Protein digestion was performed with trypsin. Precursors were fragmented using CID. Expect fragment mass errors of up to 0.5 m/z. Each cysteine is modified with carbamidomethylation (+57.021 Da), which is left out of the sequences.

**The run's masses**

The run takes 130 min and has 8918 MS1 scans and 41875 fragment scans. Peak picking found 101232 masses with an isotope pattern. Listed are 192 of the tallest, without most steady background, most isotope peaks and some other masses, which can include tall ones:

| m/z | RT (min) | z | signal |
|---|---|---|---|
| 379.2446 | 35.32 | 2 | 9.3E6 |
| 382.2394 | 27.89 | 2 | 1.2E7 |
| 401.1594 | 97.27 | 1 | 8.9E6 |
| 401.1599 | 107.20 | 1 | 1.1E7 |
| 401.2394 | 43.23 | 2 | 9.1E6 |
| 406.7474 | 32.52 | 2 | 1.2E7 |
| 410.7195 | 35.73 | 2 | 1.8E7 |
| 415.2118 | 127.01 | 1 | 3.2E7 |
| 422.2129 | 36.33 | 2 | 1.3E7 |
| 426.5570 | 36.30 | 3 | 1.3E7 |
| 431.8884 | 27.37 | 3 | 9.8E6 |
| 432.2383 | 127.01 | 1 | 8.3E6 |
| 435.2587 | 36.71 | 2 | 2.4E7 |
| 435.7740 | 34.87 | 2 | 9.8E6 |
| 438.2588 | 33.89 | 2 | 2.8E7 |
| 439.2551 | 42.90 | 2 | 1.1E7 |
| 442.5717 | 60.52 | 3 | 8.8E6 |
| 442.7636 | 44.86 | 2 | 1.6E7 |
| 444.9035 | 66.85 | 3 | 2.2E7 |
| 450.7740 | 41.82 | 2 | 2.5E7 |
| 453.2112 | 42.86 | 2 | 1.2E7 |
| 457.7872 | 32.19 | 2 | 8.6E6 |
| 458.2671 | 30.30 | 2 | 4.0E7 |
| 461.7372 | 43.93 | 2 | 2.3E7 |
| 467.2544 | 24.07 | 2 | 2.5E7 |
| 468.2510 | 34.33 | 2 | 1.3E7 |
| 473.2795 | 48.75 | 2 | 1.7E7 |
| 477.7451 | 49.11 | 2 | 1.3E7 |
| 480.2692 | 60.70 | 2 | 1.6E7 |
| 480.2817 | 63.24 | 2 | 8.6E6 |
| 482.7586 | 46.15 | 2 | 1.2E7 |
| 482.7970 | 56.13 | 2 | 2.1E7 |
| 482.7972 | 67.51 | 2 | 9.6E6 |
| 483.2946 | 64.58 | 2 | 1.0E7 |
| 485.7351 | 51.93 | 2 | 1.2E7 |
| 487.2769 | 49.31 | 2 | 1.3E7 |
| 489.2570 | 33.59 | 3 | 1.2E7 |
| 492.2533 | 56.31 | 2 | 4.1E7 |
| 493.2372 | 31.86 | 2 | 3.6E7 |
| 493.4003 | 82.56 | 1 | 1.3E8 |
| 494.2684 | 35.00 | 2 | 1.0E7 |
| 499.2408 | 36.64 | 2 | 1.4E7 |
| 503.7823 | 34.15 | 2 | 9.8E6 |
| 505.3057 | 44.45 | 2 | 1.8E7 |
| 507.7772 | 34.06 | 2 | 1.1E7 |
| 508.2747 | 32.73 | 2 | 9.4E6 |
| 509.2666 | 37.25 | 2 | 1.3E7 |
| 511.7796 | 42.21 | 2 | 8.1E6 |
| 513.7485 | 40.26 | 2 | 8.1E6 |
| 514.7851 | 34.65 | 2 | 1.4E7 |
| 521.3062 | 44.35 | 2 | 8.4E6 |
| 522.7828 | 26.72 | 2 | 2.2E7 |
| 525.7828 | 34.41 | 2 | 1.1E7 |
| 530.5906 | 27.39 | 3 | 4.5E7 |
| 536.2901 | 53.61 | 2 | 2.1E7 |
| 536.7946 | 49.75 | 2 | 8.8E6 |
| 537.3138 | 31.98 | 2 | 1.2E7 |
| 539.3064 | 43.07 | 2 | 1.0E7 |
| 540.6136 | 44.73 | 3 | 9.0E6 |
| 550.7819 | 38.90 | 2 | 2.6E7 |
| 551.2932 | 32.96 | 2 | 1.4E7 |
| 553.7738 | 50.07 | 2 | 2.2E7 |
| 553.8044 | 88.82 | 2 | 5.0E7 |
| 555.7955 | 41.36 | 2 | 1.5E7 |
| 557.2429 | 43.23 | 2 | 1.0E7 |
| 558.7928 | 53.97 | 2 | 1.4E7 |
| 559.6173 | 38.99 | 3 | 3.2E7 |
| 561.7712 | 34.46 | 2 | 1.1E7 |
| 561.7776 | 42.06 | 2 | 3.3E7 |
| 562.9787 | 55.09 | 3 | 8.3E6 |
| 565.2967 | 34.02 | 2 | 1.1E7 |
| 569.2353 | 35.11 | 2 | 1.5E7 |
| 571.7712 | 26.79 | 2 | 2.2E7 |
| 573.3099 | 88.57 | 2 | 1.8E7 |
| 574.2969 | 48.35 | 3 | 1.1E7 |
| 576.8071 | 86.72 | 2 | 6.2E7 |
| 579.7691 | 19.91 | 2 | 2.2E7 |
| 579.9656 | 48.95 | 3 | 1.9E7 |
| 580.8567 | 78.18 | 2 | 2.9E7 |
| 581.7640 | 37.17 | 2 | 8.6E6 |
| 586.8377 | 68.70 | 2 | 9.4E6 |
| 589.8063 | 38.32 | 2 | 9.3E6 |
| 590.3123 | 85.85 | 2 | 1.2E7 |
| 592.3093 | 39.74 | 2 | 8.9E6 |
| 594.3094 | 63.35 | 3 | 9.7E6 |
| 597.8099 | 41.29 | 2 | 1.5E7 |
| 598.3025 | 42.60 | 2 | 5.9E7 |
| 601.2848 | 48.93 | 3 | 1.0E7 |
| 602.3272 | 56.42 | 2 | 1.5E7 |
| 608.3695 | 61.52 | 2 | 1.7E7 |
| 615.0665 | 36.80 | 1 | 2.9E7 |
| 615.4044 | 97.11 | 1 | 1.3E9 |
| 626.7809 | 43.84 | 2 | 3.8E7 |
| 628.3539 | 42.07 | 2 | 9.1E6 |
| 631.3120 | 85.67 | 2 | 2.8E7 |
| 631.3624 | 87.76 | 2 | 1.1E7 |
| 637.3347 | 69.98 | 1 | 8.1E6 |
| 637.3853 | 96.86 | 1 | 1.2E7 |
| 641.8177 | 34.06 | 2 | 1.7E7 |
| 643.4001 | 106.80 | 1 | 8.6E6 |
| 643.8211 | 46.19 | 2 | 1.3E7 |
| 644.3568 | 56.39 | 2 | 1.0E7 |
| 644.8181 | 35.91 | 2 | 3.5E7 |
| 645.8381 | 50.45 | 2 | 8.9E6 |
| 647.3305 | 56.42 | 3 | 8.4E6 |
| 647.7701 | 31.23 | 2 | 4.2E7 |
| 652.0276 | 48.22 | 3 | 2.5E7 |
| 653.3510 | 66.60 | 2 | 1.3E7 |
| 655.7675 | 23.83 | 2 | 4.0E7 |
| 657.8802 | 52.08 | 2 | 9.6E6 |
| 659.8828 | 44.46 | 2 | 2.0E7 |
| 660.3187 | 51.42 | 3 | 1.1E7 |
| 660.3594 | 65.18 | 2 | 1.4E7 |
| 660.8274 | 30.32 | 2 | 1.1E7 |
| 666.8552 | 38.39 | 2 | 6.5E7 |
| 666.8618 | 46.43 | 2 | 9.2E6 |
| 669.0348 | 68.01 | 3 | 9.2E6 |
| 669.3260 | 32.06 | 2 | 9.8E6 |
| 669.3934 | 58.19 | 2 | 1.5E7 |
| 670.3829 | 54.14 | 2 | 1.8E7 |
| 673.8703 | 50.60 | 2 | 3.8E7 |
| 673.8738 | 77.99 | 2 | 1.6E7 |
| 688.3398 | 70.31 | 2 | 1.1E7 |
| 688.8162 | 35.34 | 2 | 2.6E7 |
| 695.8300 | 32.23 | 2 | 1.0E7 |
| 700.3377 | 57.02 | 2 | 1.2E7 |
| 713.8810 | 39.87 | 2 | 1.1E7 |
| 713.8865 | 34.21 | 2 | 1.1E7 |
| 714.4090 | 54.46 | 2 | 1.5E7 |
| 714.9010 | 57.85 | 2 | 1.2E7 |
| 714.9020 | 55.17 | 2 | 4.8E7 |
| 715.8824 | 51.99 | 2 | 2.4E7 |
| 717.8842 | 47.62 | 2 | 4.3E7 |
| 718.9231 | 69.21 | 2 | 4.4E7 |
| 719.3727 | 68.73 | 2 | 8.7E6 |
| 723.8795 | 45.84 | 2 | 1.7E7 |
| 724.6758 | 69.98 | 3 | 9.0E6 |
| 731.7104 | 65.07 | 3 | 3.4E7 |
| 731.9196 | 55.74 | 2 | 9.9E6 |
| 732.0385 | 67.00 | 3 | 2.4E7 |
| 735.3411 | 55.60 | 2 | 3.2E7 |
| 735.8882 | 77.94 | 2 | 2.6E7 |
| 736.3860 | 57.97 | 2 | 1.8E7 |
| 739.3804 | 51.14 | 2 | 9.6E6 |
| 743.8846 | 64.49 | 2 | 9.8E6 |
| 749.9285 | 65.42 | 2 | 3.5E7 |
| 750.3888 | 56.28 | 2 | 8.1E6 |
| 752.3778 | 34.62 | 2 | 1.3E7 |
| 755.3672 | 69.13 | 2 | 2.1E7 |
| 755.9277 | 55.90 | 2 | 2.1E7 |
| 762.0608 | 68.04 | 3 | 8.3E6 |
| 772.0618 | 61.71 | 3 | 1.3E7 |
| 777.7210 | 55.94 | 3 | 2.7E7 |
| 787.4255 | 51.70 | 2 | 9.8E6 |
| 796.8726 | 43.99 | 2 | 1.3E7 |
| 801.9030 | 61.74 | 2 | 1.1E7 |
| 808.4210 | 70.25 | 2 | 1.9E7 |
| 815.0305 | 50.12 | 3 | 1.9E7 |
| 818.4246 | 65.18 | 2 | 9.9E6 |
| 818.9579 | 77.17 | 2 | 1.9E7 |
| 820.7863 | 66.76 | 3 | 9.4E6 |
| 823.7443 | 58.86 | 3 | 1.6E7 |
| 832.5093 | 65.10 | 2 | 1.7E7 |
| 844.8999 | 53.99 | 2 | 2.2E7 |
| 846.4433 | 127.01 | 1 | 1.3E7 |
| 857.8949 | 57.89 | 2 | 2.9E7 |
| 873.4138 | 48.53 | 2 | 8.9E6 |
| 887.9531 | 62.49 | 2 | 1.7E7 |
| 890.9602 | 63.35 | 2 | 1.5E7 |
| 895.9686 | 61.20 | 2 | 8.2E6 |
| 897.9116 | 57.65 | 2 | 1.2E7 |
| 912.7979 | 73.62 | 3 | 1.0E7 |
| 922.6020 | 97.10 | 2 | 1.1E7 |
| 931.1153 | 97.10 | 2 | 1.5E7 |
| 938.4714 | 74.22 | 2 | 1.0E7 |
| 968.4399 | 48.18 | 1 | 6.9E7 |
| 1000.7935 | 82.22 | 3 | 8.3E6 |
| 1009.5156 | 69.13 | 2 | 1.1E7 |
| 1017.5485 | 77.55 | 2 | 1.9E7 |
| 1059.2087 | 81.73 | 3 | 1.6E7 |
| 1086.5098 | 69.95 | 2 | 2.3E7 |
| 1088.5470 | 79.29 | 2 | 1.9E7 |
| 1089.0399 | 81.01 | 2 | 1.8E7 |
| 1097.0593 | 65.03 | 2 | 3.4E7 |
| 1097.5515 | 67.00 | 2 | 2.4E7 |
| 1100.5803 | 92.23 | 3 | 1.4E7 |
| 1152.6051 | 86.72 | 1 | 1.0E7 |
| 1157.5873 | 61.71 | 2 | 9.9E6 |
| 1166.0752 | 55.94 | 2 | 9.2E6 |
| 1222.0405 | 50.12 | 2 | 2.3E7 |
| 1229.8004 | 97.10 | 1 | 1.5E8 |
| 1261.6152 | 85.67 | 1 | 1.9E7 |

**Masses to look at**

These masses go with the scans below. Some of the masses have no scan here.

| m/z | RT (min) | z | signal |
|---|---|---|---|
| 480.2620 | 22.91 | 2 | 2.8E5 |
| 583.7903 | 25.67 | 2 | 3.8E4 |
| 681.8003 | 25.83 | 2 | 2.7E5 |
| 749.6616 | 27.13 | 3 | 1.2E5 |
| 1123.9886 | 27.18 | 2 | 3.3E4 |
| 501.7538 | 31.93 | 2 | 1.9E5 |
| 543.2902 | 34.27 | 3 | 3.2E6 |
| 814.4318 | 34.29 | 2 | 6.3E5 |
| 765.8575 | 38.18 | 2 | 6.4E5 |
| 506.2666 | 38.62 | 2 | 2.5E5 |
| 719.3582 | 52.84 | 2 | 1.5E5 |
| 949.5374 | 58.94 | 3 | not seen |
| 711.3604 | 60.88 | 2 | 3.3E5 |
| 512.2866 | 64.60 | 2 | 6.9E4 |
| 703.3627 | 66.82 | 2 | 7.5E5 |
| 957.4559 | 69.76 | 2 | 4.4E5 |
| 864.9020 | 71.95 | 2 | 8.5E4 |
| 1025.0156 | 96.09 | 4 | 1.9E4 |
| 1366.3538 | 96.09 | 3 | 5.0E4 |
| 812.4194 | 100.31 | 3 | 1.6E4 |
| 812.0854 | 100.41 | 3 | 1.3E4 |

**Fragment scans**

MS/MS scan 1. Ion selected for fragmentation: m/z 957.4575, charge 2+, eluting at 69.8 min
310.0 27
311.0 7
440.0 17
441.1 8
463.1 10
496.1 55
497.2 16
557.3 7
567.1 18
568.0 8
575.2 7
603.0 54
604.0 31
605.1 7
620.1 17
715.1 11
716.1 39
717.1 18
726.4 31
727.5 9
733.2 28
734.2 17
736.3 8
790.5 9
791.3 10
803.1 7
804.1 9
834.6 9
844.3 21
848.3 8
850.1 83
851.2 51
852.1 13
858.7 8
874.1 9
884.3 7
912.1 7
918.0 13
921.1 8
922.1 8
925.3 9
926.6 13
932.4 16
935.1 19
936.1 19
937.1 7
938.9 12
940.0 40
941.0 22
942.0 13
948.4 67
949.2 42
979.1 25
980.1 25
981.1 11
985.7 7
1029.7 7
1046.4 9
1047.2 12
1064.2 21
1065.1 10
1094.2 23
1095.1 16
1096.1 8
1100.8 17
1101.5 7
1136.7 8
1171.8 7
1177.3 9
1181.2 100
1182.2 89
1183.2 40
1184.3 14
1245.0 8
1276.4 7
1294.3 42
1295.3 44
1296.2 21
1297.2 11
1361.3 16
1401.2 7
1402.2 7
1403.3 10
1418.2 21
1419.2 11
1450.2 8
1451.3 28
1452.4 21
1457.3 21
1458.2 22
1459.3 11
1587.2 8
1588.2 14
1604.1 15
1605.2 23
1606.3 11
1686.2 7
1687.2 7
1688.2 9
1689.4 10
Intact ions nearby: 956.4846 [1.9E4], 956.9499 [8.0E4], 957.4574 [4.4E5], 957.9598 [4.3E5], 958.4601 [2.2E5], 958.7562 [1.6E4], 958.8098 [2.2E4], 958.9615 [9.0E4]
Fragment annotation: y(2) +YK at 310.0; y(3) +W at 496.1; y(4) +A at 567.1; y(6) +PW at 850.1; y(7) +E at 979.1; y(8) +D at 1094.2; y(9) +S at 1181.2; y(10) +I at 1294.3; y(11) +Y at 1457.3; b(5) at 620.1; b(6) +I at 733.2; b(8) +SD at 935.1; b(9) +E at 1064.2; b(12) +PWA at 1418.2; y(10)-H2O at 1276.4; b(4)-NH3 at 440.0; b(5)-NH3 at 603.0; b(6)-H2O at 715.1; b(6)-NH3 at 716.1; b(7)-NH3 at 803.1; b(9)-NH3 at 1047.2; b(12)-NH3 at 1401.2; p-H2O++ at 948.4; y(3) isotope at 497.2; y(4) isotope at 568.0; b(6)-NH3 isotope at 717.1; b(6) isotope at 734.2; y(6) isotope at 851.2; b(9) isotope at 1065.1; y(8) isotope at 1095.1; y(9) isotope at 1182.2; b(12)-NH3 isotope at 1402.2; b(12) isotope at 1419.2; y(11) isotope at 1458.2
Putative IDs:
- QVTQYISDEPWAWYK	secure

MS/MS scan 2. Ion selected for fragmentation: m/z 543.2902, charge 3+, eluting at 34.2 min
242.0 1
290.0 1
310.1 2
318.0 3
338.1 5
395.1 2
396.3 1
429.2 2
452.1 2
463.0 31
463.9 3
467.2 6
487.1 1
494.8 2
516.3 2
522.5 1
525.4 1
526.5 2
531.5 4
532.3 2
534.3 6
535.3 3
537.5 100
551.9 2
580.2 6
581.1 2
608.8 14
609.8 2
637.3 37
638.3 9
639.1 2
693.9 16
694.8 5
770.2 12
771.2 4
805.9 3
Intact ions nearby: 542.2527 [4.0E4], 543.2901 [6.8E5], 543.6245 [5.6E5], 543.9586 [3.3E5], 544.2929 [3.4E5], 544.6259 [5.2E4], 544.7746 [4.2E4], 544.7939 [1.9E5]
Fragment annotation: y(12)++ at 608.8; y(13)++ +G at 637.3; y(14)++ +L at 693.9; y(14)+++ at 463.0; b(3)-NH3 at 338.1; p-H2O+++ at 537.5
Putative IDs:
- QLLGGGANVVNHGYTK	probable

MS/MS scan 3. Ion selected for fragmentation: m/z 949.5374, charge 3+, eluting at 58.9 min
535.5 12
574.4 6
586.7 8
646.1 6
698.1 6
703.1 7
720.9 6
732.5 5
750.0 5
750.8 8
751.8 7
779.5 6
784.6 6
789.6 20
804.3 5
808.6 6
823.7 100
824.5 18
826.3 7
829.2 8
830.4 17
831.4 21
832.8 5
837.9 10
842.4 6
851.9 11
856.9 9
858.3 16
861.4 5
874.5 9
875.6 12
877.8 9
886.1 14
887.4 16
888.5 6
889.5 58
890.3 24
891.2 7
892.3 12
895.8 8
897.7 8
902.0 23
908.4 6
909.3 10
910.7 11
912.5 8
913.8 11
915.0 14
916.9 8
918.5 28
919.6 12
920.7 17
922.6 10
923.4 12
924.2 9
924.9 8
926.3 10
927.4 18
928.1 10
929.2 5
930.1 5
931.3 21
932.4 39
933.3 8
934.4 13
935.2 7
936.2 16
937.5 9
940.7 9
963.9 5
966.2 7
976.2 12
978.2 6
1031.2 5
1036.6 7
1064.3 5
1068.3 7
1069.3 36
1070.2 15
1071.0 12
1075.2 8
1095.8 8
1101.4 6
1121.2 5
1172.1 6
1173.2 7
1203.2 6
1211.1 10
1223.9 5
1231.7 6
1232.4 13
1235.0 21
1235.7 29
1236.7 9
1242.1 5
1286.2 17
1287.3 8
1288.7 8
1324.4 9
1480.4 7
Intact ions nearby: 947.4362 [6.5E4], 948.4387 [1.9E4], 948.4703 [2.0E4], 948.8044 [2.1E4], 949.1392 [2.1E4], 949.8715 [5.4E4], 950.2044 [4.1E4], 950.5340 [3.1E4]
Fragment annotation: y(10)++ at 535.5; y(16)++ at 789.6; y(17)++ +P at 837.9; y(26)++ at 1286.2; b(7) at 808.6; b(18)++ at 889.5; b(25)++ at 1231.7; b(26)++ +L at 1288.7
Putative IDs:
- FKPKPIPIGPPPPPSGGLPGTLNSDLPR	secure

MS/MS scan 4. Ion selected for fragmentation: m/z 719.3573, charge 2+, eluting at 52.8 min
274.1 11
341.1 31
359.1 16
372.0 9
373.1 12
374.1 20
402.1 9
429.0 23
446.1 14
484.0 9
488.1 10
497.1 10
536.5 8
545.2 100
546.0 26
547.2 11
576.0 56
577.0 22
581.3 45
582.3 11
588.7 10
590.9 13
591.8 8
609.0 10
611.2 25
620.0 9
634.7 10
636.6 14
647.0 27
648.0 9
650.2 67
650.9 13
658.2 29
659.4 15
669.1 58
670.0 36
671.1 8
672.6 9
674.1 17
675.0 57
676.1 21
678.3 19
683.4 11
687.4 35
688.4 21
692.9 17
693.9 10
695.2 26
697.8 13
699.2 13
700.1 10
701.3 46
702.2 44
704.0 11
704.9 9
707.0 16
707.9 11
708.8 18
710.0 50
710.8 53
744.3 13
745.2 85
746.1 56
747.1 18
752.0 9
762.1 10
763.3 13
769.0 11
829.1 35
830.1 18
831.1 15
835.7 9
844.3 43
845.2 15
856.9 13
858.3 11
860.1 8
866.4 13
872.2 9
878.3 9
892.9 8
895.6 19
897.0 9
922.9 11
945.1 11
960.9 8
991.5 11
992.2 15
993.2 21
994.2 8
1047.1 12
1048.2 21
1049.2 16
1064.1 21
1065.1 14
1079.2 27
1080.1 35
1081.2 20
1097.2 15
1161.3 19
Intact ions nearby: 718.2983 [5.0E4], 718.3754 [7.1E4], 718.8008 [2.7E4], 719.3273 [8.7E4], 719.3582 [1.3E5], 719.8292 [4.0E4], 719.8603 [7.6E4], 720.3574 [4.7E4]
Fragment annotation: y(2) +VR at 274.1; y(3) +V at 373.1; y(4) +D at 488.1; y(5) +G at 545.2; y(6) +I at 658.2; y(7) +S at 745.2; y(8) +V at 844.3; y(9) +M[+15.9949] at 991.5; y(11)++ +IG at 581.3; b(3)-H2O at 372.0; b(4)-H2O at 429.0; b(5)-H2O at 576.0; b(7)-H2O at 762.1; p-H2O++ at 710.0; y(5) isotope at 546.0; b(5)-H2O isotope at 577.0; y(6) isotope at 659.4; y(8) isotope at 845.2
Putative IDs:
- EM[+15.9949]IGM[+15.9949]VSIGDVVR	secure

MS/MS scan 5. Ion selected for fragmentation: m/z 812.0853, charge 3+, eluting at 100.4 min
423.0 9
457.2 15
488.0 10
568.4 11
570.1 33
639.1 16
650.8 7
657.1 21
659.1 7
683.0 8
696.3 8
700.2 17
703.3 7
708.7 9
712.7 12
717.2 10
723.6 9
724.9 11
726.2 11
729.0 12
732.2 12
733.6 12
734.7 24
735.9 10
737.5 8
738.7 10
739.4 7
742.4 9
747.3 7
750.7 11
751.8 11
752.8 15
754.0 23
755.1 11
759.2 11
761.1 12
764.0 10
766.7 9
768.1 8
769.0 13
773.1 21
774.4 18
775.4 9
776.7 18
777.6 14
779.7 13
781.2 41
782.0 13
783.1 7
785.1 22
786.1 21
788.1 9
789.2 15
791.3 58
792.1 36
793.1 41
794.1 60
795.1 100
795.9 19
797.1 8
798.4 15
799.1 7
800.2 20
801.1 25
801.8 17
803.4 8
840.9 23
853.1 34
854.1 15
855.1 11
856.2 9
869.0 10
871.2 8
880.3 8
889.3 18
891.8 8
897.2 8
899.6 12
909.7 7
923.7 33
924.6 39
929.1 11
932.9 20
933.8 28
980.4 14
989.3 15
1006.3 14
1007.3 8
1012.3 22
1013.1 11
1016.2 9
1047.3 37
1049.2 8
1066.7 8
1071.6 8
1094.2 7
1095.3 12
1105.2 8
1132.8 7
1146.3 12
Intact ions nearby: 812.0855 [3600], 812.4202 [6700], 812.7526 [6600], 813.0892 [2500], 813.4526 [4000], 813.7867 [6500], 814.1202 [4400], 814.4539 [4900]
Fragment annotation: y(3) +FTR at 423.0; y(7) at 853.1; y(13)++ at 683.0; y(14)++ +T at 733.6; y(16)++ +TL at 840.9; y(17)++ +P at 889.3; y(18)++ +S at 932.9; y(19)++ +I at 989.3; y(20)++ +D at 1047.3; b(5) at 570.1; b(6) +S at 657.1; b(7) +P at 754.0; b(15)++ at 734.7; b(16)++ +I at 791.3; b(20)++ at 1006.3; b(6)-H2O at 639.1; b(7) isotope at 755.1; y(7) isotope at 854.1
Putative IDs:
- DLLDISPTLTEAAGAIIDDSFTR	favoured

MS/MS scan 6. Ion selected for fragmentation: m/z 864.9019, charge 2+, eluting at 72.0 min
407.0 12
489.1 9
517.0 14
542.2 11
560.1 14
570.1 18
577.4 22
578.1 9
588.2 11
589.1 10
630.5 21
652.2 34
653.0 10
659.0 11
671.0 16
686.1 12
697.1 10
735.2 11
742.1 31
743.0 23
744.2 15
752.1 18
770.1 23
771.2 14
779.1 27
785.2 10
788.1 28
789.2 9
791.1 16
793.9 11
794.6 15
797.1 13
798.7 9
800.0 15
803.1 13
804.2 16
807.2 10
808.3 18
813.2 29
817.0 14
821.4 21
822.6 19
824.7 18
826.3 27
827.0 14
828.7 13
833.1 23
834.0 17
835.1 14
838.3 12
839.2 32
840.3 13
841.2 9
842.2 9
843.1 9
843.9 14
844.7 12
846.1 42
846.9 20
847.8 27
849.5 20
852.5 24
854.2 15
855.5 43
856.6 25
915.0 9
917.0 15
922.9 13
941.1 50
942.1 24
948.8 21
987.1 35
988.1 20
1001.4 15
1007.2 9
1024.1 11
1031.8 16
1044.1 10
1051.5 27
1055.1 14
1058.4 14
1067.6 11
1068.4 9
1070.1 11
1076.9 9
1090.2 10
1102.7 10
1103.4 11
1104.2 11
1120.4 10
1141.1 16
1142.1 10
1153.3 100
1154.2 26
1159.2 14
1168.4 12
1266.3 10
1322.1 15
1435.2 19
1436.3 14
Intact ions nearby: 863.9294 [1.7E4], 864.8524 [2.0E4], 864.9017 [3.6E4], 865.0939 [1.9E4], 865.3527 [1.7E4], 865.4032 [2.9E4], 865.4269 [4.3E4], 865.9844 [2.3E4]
Fragment annotation: y(3) +LFK at 407.0; y(4) +Y at 570.1; y(6) +GD at 742.1; y(7) +A at 813.2; y(8) +Q at 941.1; y(9) +E at 1070.1; b(6) at 659.0; b(7) +E at 788.1; b(9) +QA at 987.1; b(10) +G at 1044.1; b(11) +D at 1159.2; b(7)-H2O at 770.1; p-H2O++ at 855.5; b(7)-H2O isotope at 771.2; b(7) isotope at 789.2; y(8) isotope at 942.1; b(9) isotope at 988.1
Putative IDs:
- [+42.0106]-AISSEEEQAGDYLFK	secure

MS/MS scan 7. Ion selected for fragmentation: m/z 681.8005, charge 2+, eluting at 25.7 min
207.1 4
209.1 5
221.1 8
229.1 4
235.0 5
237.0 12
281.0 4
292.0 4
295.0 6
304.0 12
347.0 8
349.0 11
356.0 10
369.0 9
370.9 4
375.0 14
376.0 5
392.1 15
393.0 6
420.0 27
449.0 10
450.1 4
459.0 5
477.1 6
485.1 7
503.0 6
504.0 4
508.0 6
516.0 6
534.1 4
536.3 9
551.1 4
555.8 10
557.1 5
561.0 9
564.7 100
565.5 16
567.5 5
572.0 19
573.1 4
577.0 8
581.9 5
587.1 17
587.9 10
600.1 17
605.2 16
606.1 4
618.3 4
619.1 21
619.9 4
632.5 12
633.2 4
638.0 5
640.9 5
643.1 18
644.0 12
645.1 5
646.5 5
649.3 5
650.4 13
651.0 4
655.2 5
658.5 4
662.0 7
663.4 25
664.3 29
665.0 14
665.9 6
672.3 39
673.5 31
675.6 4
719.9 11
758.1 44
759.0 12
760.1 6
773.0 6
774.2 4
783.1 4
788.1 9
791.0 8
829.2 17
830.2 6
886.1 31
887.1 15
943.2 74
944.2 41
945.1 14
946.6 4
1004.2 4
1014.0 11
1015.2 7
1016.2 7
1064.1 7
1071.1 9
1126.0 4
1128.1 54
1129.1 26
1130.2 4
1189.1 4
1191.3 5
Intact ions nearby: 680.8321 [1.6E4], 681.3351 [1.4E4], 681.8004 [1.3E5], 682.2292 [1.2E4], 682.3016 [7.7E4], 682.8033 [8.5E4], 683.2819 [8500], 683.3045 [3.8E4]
Fragment annotation: y(3) +SLH at 356.0; y(4) +E at 485.1; y(5) +S at 572.0; y(6) +A at 643.1; y(7) +D at 758.1; y(8) +A at 829.2; y(9) +G at 886.1; y(10) +G at 943.2; y(12) +GA at 1071.1; y(12)++ at 536.3; y(13) +G at 1128.1; y(13)++ at 564.7; y(14)++ +A at 600.1; b(2) +YA at 235.0; b(3) +G at 292.0; b(4) +G at 349.0; b(5) +A at 420.0; b(6) +G at 477.1; b(7) +G at 534.1; b(8) +A at 605.2; b(9) +D at 719.9; b(6)-H2O at 459.0; b(7)-H2O at 516.0; b(8)-H2O at 587.1; b(10)-H2O at 773.0; a(6) at 449.0; a(8) at 577.0; p-H2O++ at 672.3; y(5) isotope at 573.1; b(8) isotope at 606.1; y(7) isotope at 759.0; b(10)-H2O isotope at 774.2; y(8) isotope at 830.2; y(9) isotope at 887.1; y(10) isotope at 944.2; y(13) isotope at 1129.1
Putative IDs:
- YAGGAGGADASESLH	secure

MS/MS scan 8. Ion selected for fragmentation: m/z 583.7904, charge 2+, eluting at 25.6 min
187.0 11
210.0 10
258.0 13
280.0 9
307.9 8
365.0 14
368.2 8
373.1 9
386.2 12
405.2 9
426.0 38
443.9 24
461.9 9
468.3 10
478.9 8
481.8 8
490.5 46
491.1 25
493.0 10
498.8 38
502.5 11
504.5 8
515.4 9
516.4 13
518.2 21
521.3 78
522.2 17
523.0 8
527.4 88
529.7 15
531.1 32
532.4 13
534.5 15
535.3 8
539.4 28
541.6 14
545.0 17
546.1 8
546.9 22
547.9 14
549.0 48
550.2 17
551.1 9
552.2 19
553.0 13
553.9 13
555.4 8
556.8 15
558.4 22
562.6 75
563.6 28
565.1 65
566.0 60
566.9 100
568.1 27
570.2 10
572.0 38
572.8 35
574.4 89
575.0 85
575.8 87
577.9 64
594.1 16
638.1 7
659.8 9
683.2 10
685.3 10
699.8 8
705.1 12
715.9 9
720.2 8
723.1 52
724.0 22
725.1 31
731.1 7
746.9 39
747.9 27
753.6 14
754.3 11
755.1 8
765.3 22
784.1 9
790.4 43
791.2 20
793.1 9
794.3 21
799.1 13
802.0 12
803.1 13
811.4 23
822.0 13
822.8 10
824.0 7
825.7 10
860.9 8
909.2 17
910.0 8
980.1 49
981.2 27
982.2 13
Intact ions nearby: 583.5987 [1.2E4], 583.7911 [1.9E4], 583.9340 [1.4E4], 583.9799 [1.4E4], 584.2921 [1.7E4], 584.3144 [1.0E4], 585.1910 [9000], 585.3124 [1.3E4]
Fragment annotation: y(3) +SMK at 365.0; y(4) +Q at 493.0; y(5) +T at 594.1; y(6) +E at 723.1; y(7) +V at 822.0; y(8) +S at 909.2; y(9) +A at 980.1; y(9)++ at 490.5; b(2) +SV at 187.0; b(3) +A at 258.0; b(5) +SV at 443.9; b(8) +ETQ at 802.0; b(8)-H2O at 784.1; p-H2O++ at 574.4; y(6) isotope at 724.0; y(8) isotope at 910.0; y(9) isotope at 981.2
Putative IDs:
- SVASVETQSMK	secure

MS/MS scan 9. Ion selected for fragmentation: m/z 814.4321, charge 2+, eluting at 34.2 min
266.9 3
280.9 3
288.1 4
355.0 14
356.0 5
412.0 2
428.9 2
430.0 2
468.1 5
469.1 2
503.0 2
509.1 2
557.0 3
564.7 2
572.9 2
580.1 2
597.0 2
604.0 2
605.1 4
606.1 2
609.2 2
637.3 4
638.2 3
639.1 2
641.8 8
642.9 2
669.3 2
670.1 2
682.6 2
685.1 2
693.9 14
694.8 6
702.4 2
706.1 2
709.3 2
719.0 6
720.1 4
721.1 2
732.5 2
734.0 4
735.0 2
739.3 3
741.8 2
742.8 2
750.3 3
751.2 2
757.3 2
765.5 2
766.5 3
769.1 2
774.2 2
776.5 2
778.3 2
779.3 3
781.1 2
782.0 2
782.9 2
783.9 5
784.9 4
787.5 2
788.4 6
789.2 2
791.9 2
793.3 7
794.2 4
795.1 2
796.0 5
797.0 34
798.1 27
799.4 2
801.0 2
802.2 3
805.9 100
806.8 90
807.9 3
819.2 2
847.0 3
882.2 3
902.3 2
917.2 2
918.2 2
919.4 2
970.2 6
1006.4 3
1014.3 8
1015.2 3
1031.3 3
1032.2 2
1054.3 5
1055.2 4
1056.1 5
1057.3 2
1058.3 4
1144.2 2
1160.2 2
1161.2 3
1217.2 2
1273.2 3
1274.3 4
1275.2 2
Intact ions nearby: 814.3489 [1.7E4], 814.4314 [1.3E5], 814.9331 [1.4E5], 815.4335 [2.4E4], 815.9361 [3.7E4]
Fragment annotation: y(4) at 468.1; y(5) +H at 605.1; y(6) +N at 719.0; y(9) +NVV at 1031.3; y(14)++ at 693.9; b(3) +QLL at 355.0; y(9)-NH3 at 1014.3; b(6)-NH3 at 509.1; b(9)-NH3 at 793.3; b(11)-NH3 at 1006.4; y(5) isotope at 606.1; y(6) isotope at 720.1; b(9)-NH3 isotope at 794.2; y(9)-NH3 isotope at 1015.2
Putative IDs:
- QLLGGGANVVNHGYTK	secure

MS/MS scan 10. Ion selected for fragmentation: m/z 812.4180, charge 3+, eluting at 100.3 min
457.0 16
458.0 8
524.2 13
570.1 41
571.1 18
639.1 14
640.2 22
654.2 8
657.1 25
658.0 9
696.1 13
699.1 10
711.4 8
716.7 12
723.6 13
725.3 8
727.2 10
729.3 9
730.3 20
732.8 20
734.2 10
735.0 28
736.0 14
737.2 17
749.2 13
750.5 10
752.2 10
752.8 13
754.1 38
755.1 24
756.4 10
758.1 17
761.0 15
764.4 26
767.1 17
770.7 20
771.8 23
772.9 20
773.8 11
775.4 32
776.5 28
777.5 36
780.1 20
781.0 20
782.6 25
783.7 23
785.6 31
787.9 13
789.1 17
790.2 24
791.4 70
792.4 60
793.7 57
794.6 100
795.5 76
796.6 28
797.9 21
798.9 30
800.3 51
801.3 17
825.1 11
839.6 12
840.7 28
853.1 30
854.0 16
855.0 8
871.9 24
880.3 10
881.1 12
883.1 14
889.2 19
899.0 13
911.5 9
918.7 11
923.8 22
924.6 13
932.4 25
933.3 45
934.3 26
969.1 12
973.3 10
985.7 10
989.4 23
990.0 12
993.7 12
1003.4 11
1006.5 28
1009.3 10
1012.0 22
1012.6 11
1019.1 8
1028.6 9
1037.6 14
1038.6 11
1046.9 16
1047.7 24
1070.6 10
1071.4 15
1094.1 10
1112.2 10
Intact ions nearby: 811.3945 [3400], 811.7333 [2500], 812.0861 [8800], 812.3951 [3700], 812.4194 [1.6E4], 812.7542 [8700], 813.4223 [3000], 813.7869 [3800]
Fragment annotation: y(7) at 853.1; y(15)++ at 790.2; y(16)++ +T at 840.7; y(17)++ +P at 889.2; y(18)++ +S at 933.3; y(19)++ +I at 989.4; y(20)++ +D at 1046.9; b(4) at 457.0; b(5) +I at 570.1; b(6) +S at 657.1; b(7) +P at 754.1; b(16)++ at 791.4; b(20)++ at 1006.5; b(5) isotope at 571.1; b(6) isotope at 658.0; b(7) isotope at 755.1; y(7) isotope at 854.0
Putative IDs:
- DLLDISPTLTEAAGAIIDDSFTR selected as M+1	uncertain

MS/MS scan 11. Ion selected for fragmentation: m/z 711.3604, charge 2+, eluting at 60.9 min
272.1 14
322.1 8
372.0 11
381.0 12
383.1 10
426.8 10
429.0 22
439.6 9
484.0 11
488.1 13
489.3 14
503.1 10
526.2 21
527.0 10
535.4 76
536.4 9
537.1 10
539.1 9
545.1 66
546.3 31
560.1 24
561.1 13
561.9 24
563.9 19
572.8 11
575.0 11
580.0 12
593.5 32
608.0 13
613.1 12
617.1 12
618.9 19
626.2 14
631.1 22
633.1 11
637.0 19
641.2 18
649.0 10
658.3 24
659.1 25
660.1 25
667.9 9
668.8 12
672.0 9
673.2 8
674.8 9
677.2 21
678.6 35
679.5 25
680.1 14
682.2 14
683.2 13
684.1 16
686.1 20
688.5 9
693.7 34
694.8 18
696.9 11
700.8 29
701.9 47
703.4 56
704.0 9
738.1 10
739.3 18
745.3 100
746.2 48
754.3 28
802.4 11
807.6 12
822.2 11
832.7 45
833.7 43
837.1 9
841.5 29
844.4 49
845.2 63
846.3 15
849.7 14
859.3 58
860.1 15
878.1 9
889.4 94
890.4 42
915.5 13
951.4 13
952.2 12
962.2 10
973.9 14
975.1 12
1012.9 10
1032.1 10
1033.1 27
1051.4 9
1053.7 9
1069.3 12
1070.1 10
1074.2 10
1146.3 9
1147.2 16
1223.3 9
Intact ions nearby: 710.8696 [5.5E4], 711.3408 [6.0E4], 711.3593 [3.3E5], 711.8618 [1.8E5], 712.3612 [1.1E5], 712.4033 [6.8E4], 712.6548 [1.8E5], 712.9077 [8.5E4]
Compared with scan 4, the neutral mass is about 15.99 Da lighter. Recurring here: that scan's y(4), y(5), y(6), y(7) and y(8).
Fragment annotation: y(4) at 488.1; y(5) +G at 545.1; y(6) +I at 658.3; y(7) +S at 745.3; y(8) +V at 844.4; b(6) at 677.2; b(3)-H2O at 372.0; b(4)-H2O at 429.0; b(5)-H2O at 560.1; b(6)-H2O at 659.1; b(8)-H2O at 859.3; p-H2O++ at 701.9; y(7) isotope at 746.2; b(8)-H2O isotope at 860.1
Putative IDs:
- EM[+15.9949]IGMVSIGDVVR	probable
- EMIGM[+15.9949]VSIGDVVR	outside chance
The site of the modification is ambiguous.

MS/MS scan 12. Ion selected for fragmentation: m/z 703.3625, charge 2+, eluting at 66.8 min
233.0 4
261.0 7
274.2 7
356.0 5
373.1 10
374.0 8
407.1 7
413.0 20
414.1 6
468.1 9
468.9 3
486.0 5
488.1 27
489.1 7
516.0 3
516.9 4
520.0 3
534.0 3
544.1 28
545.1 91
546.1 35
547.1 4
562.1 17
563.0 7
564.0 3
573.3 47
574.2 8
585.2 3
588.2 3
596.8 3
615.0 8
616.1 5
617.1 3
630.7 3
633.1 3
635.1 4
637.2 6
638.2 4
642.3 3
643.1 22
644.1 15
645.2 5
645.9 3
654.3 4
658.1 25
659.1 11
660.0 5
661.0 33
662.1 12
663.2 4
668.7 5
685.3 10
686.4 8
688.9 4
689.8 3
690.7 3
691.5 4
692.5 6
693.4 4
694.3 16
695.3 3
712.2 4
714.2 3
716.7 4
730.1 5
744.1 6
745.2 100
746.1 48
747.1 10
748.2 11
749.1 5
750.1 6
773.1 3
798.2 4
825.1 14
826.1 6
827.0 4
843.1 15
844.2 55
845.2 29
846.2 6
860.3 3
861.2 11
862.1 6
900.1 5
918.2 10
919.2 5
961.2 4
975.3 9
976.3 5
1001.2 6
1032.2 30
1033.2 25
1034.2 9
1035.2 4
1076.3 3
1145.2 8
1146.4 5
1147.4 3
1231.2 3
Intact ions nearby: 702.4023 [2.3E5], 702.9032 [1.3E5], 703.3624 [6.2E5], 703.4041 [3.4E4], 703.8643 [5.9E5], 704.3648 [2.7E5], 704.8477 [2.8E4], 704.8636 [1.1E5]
Against scan 11, the neutral mass is about 16.00 Da lighter. The peaks in common include scan 11's y(4), y(5), y(6), y(7) and y(8). Shifted by that mass: that scan's b(6) to 661.0.
Fragment annotation: y(3) +VVR at 373.1; y(4) +D at 488.1; y(5) +G at 545.1; y(6) +I at 658.1; y(7) +S at 745.2; y(8) +V at 844.2; y(9) +M at 975.3; y(10) +G at 1032.2; y(11)++ +I at 573.3; b(2) +EM at 261.0; b(5) +IGM at 562.1; b(6) +V at 661.0; b(7) +S at 748.2; b(8) +I at 861.2; b(9) +G at 918.2; b(4)-H2O at 413.0; b(5)-H2O at 544.1; b(6)-H2O at 643.1; b(7)-H2O at 730.1; a(5) at 534.0; a(6) at 633.1; p-H2O++ at 694.3; b(4)-H2O isotope at 414.1; y(4) isotope at 489.1; y(5) isotope at 546.1; b(5) isotope at 563.0; y(6) isotope at 659.1; b(6) isotope at 662.1; y(7) isotope at 746.1; b(7) isotope at 749.1; y(8) isotope at 845.2; b(8) isotope at 862.1; b(9) isotope at 919.2; y(9) isotope at 976.3
Putative IDs:
- EMIGMVSIGDVVR	secure

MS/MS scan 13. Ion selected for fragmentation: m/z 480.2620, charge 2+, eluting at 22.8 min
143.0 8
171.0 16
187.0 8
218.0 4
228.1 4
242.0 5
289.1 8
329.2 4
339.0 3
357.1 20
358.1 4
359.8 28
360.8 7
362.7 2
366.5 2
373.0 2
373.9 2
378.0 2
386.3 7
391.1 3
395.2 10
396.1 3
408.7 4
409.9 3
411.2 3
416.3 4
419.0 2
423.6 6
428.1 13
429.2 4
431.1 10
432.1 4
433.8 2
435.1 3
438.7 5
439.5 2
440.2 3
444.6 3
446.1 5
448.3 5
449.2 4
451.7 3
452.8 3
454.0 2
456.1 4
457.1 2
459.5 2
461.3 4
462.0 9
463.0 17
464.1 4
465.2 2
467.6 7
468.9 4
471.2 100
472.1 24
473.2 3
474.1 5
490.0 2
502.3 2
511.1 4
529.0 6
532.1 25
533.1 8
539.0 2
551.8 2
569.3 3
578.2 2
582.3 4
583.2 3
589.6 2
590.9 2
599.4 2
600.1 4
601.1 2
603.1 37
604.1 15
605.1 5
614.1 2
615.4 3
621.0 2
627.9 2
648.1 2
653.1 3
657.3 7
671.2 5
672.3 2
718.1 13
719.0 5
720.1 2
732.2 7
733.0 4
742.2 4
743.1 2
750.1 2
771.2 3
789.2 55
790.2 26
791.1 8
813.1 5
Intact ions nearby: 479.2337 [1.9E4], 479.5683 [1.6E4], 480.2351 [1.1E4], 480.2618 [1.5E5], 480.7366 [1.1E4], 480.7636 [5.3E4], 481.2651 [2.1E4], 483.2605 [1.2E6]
Fragment annotation: y(2) +AK at 218.0; y(3) +A at 289.1; y(5) +AA at 431.1; y(6) +T at 532.1; y(7) +A at 603.1; y(9) +GE at 789.2; y(9)++ at 395.2; b(2) +GL at 171.0; b(3) +G at 228.1; b(4) +E at 357.1; b(5) +A at 428.1; b(7) +TA at 600.1; b(8) +A at 671.2; b(9) +A at 742.2; b(4)-H2O at 339.0; b(6)-H2O at 511.1; a(2) at 143.0; p-H2O++ at 471.2; b(4) isotope at 358.1; b(5) isotope at 429.2; y(5) isotope at 432.1; y(6) isotope at 533.1; y(7) isotope at 604.1; b(8) isotope at 672.3; b(9) isotope at 743.1; y(9) isotope at 790.2
Putative IDs:
- GLGEATAAAAK	secure

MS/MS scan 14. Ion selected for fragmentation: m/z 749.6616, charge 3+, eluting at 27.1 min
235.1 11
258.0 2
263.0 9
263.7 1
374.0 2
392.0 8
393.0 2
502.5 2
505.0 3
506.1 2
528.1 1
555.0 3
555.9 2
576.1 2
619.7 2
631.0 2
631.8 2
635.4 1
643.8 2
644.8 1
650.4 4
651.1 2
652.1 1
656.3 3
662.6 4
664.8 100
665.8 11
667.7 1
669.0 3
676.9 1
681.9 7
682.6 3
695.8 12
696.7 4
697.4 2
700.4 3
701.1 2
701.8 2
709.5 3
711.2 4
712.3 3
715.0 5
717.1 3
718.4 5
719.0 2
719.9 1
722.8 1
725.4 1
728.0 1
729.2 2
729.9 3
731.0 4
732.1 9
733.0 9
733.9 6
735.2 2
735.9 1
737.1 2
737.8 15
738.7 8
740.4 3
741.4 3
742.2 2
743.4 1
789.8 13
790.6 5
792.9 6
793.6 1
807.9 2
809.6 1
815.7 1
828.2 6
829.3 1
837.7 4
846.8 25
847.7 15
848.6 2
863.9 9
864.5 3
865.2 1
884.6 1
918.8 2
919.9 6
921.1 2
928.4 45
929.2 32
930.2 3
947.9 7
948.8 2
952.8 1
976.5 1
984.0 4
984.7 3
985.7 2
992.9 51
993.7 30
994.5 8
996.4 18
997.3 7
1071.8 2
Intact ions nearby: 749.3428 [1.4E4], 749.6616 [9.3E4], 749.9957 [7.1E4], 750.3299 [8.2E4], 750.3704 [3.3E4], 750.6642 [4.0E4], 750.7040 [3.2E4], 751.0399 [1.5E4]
Fragment annotation: y(11)++ at 681.9; y(13)++ +SE at 789.8; y(14)++ +N at 846.8; y(15)++ +Y at 928.4; y(16)++ +E at 992.9; b(2) +DF at 263.0; b(3) +E at 392.0; b(4) +Y at 555.0; b(12)++ at 729.9; a(2) at 235.1; y(12)-NH3++ or y(12)-H2O++ at 737.8; b(3) isotope at 393.0
Putative IDs:
- DFEYNSETQESQKQEQEK	secure

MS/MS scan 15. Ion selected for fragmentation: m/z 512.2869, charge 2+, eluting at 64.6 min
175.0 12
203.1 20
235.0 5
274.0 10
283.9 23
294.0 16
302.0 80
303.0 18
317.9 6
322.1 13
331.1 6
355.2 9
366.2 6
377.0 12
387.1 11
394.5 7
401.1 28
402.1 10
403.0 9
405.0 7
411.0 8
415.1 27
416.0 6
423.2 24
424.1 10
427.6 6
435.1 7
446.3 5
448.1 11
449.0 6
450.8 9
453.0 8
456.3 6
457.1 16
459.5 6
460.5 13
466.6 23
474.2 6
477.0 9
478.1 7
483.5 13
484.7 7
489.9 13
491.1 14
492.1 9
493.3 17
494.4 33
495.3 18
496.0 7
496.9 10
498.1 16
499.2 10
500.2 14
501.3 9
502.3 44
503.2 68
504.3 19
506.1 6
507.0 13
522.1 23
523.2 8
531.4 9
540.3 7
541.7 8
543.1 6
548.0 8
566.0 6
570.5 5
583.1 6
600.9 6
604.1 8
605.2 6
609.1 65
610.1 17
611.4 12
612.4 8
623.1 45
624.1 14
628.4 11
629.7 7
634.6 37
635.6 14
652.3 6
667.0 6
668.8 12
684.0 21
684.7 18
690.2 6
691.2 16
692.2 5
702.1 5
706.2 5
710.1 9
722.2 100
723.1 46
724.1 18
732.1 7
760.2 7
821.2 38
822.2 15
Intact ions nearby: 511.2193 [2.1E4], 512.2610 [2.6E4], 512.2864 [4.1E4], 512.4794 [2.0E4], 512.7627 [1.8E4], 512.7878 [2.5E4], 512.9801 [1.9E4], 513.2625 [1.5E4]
Fragment annotation: y(2) +FR at 322.1; y(3) +L at 435.1; y(4) +S at 522.1; y(5) +S at 609.1; y(6) +L at 722.2; y(7) +V at 821.2; b(2) +MA at 203.1; b(3) +V at 302.0; b(4) +L at 415.1; b(7) +SSL at 702.1; b(3)-H2O at 283.9; a(3) at 274.0; y(1) or a(2) at 175.0; p-H2O++ at 503.2; b(4) isotope at 416.0; y(4) isotope at 523.2; y(5) isotope at 610.1; y(6) isotope at 723.1; y(7) isotope at 822.2
Putative IDs:
- MAVLSSLFR	secure

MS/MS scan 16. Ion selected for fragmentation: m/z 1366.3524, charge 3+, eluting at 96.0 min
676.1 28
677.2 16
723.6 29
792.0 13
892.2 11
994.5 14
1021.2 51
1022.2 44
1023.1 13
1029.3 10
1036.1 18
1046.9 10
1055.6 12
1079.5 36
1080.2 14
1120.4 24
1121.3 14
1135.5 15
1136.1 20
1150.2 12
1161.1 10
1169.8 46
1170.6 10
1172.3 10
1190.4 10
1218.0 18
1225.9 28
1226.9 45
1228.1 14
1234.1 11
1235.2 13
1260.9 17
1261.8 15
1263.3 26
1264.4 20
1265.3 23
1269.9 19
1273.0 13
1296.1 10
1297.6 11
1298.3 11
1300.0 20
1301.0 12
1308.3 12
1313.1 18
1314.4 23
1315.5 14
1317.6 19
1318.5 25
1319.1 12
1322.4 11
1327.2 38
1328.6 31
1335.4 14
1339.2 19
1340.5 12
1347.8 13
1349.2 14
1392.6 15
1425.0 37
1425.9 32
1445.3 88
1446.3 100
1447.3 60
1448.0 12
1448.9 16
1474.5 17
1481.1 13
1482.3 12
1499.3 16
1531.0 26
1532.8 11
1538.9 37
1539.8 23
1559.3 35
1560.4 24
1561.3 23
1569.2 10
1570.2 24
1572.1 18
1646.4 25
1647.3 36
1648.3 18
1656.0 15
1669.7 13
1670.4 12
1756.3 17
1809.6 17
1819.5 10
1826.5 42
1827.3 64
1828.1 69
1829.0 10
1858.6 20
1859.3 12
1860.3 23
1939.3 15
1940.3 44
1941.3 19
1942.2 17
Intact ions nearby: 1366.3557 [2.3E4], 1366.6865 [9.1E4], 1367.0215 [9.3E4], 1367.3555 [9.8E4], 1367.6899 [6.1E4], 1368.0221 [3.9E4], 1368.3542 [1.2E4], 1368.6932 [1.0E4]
Fragment annotation: y(6) at 676.1; y(8) +TD at 892.2; y(9) +E at 1021.2; y(10) +V at 1120.4; y(13) +PDL at 1445.3; y(15) +SN at 1646.4; y(20)++ at 1079.5; y(21)++ +L at 1136.1; y(25)++ at 1300.0; y(27)++ +GQ at 1392.6; y(29)++ +NY at 1531.0; y(31)++ +NY at 1669.7; b(9) at 1036.1; b(10) +N at 1150.2; b(17) at 1826.5; b(22)++ at 1169.8; b(23)++ +L at 1225.9; b(29)++ at 1538.9; b(35)++ at 1858.6; b(17)-NH3 or b(34)++ at 1809.6; y(6) isotope at 677.2; y(10) isotope at 1121.3
Putative IDs:
- GPIQLSYNYNYGQAGEALGLDLLSNPDLVETDPVVSFK	probable

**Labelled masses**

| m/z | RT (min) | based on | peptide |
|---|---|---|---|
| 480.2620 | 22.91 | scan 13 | GLGEATAAAAK |
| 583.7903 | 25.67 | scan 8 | SVASVETQSMK |
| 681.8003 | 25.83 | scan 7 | YAGGAGGADASESLH |
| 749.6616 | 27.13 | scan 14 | DFEYNSETQESQKQEQEK |
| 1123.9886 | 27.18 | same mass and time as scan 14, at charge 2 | DFEYNSETQESQKQEQEK |
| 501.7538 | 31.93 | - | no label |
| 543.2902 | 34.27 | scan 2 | QLLGGGANVVNHGYTK |
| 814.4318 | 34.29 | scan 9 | QLLGGGANVVNHGYTK |
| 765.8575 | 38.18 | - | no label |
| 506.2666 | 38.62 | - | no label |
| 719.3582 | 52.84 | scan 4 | EM[+15.9949]IGM[+15.9949]VSIGDVVR |
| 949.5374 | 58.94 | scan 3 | FKPKPIPIGPPPPPSGGLPGTLNSDLPR |
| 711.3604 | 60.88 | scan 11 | EM[+15.9949]IGMVSIGDVVR (site uncertain) |
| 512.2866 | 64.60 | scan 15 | MAVLSSLFR |
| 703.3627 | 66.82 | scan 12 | EMIGMVSIGDVVR |
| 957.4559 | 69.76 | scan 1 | QVTQYISDEPWAWYK |
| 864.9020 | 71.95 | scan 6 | [+42.0106]-AISSEEEQAGDYLFK |
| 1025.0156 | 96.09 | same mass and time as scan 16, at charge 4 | GPIQLSYNYNYGQAGEALGLDLLSNPDLVETDPVVSFK |
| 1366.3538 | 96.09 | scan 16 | GPIQLSYNYNYGQAGEALGLDLLSNPDLVETDPVVSFK |
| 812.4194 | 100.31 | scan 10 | DLLDISPTLTEAAGAIIDDSFTR selected as M+1 (uncertain) |
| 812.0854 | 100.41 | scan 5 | DLLDISPTLTEAAGAIIDDSFTR (uncertain) |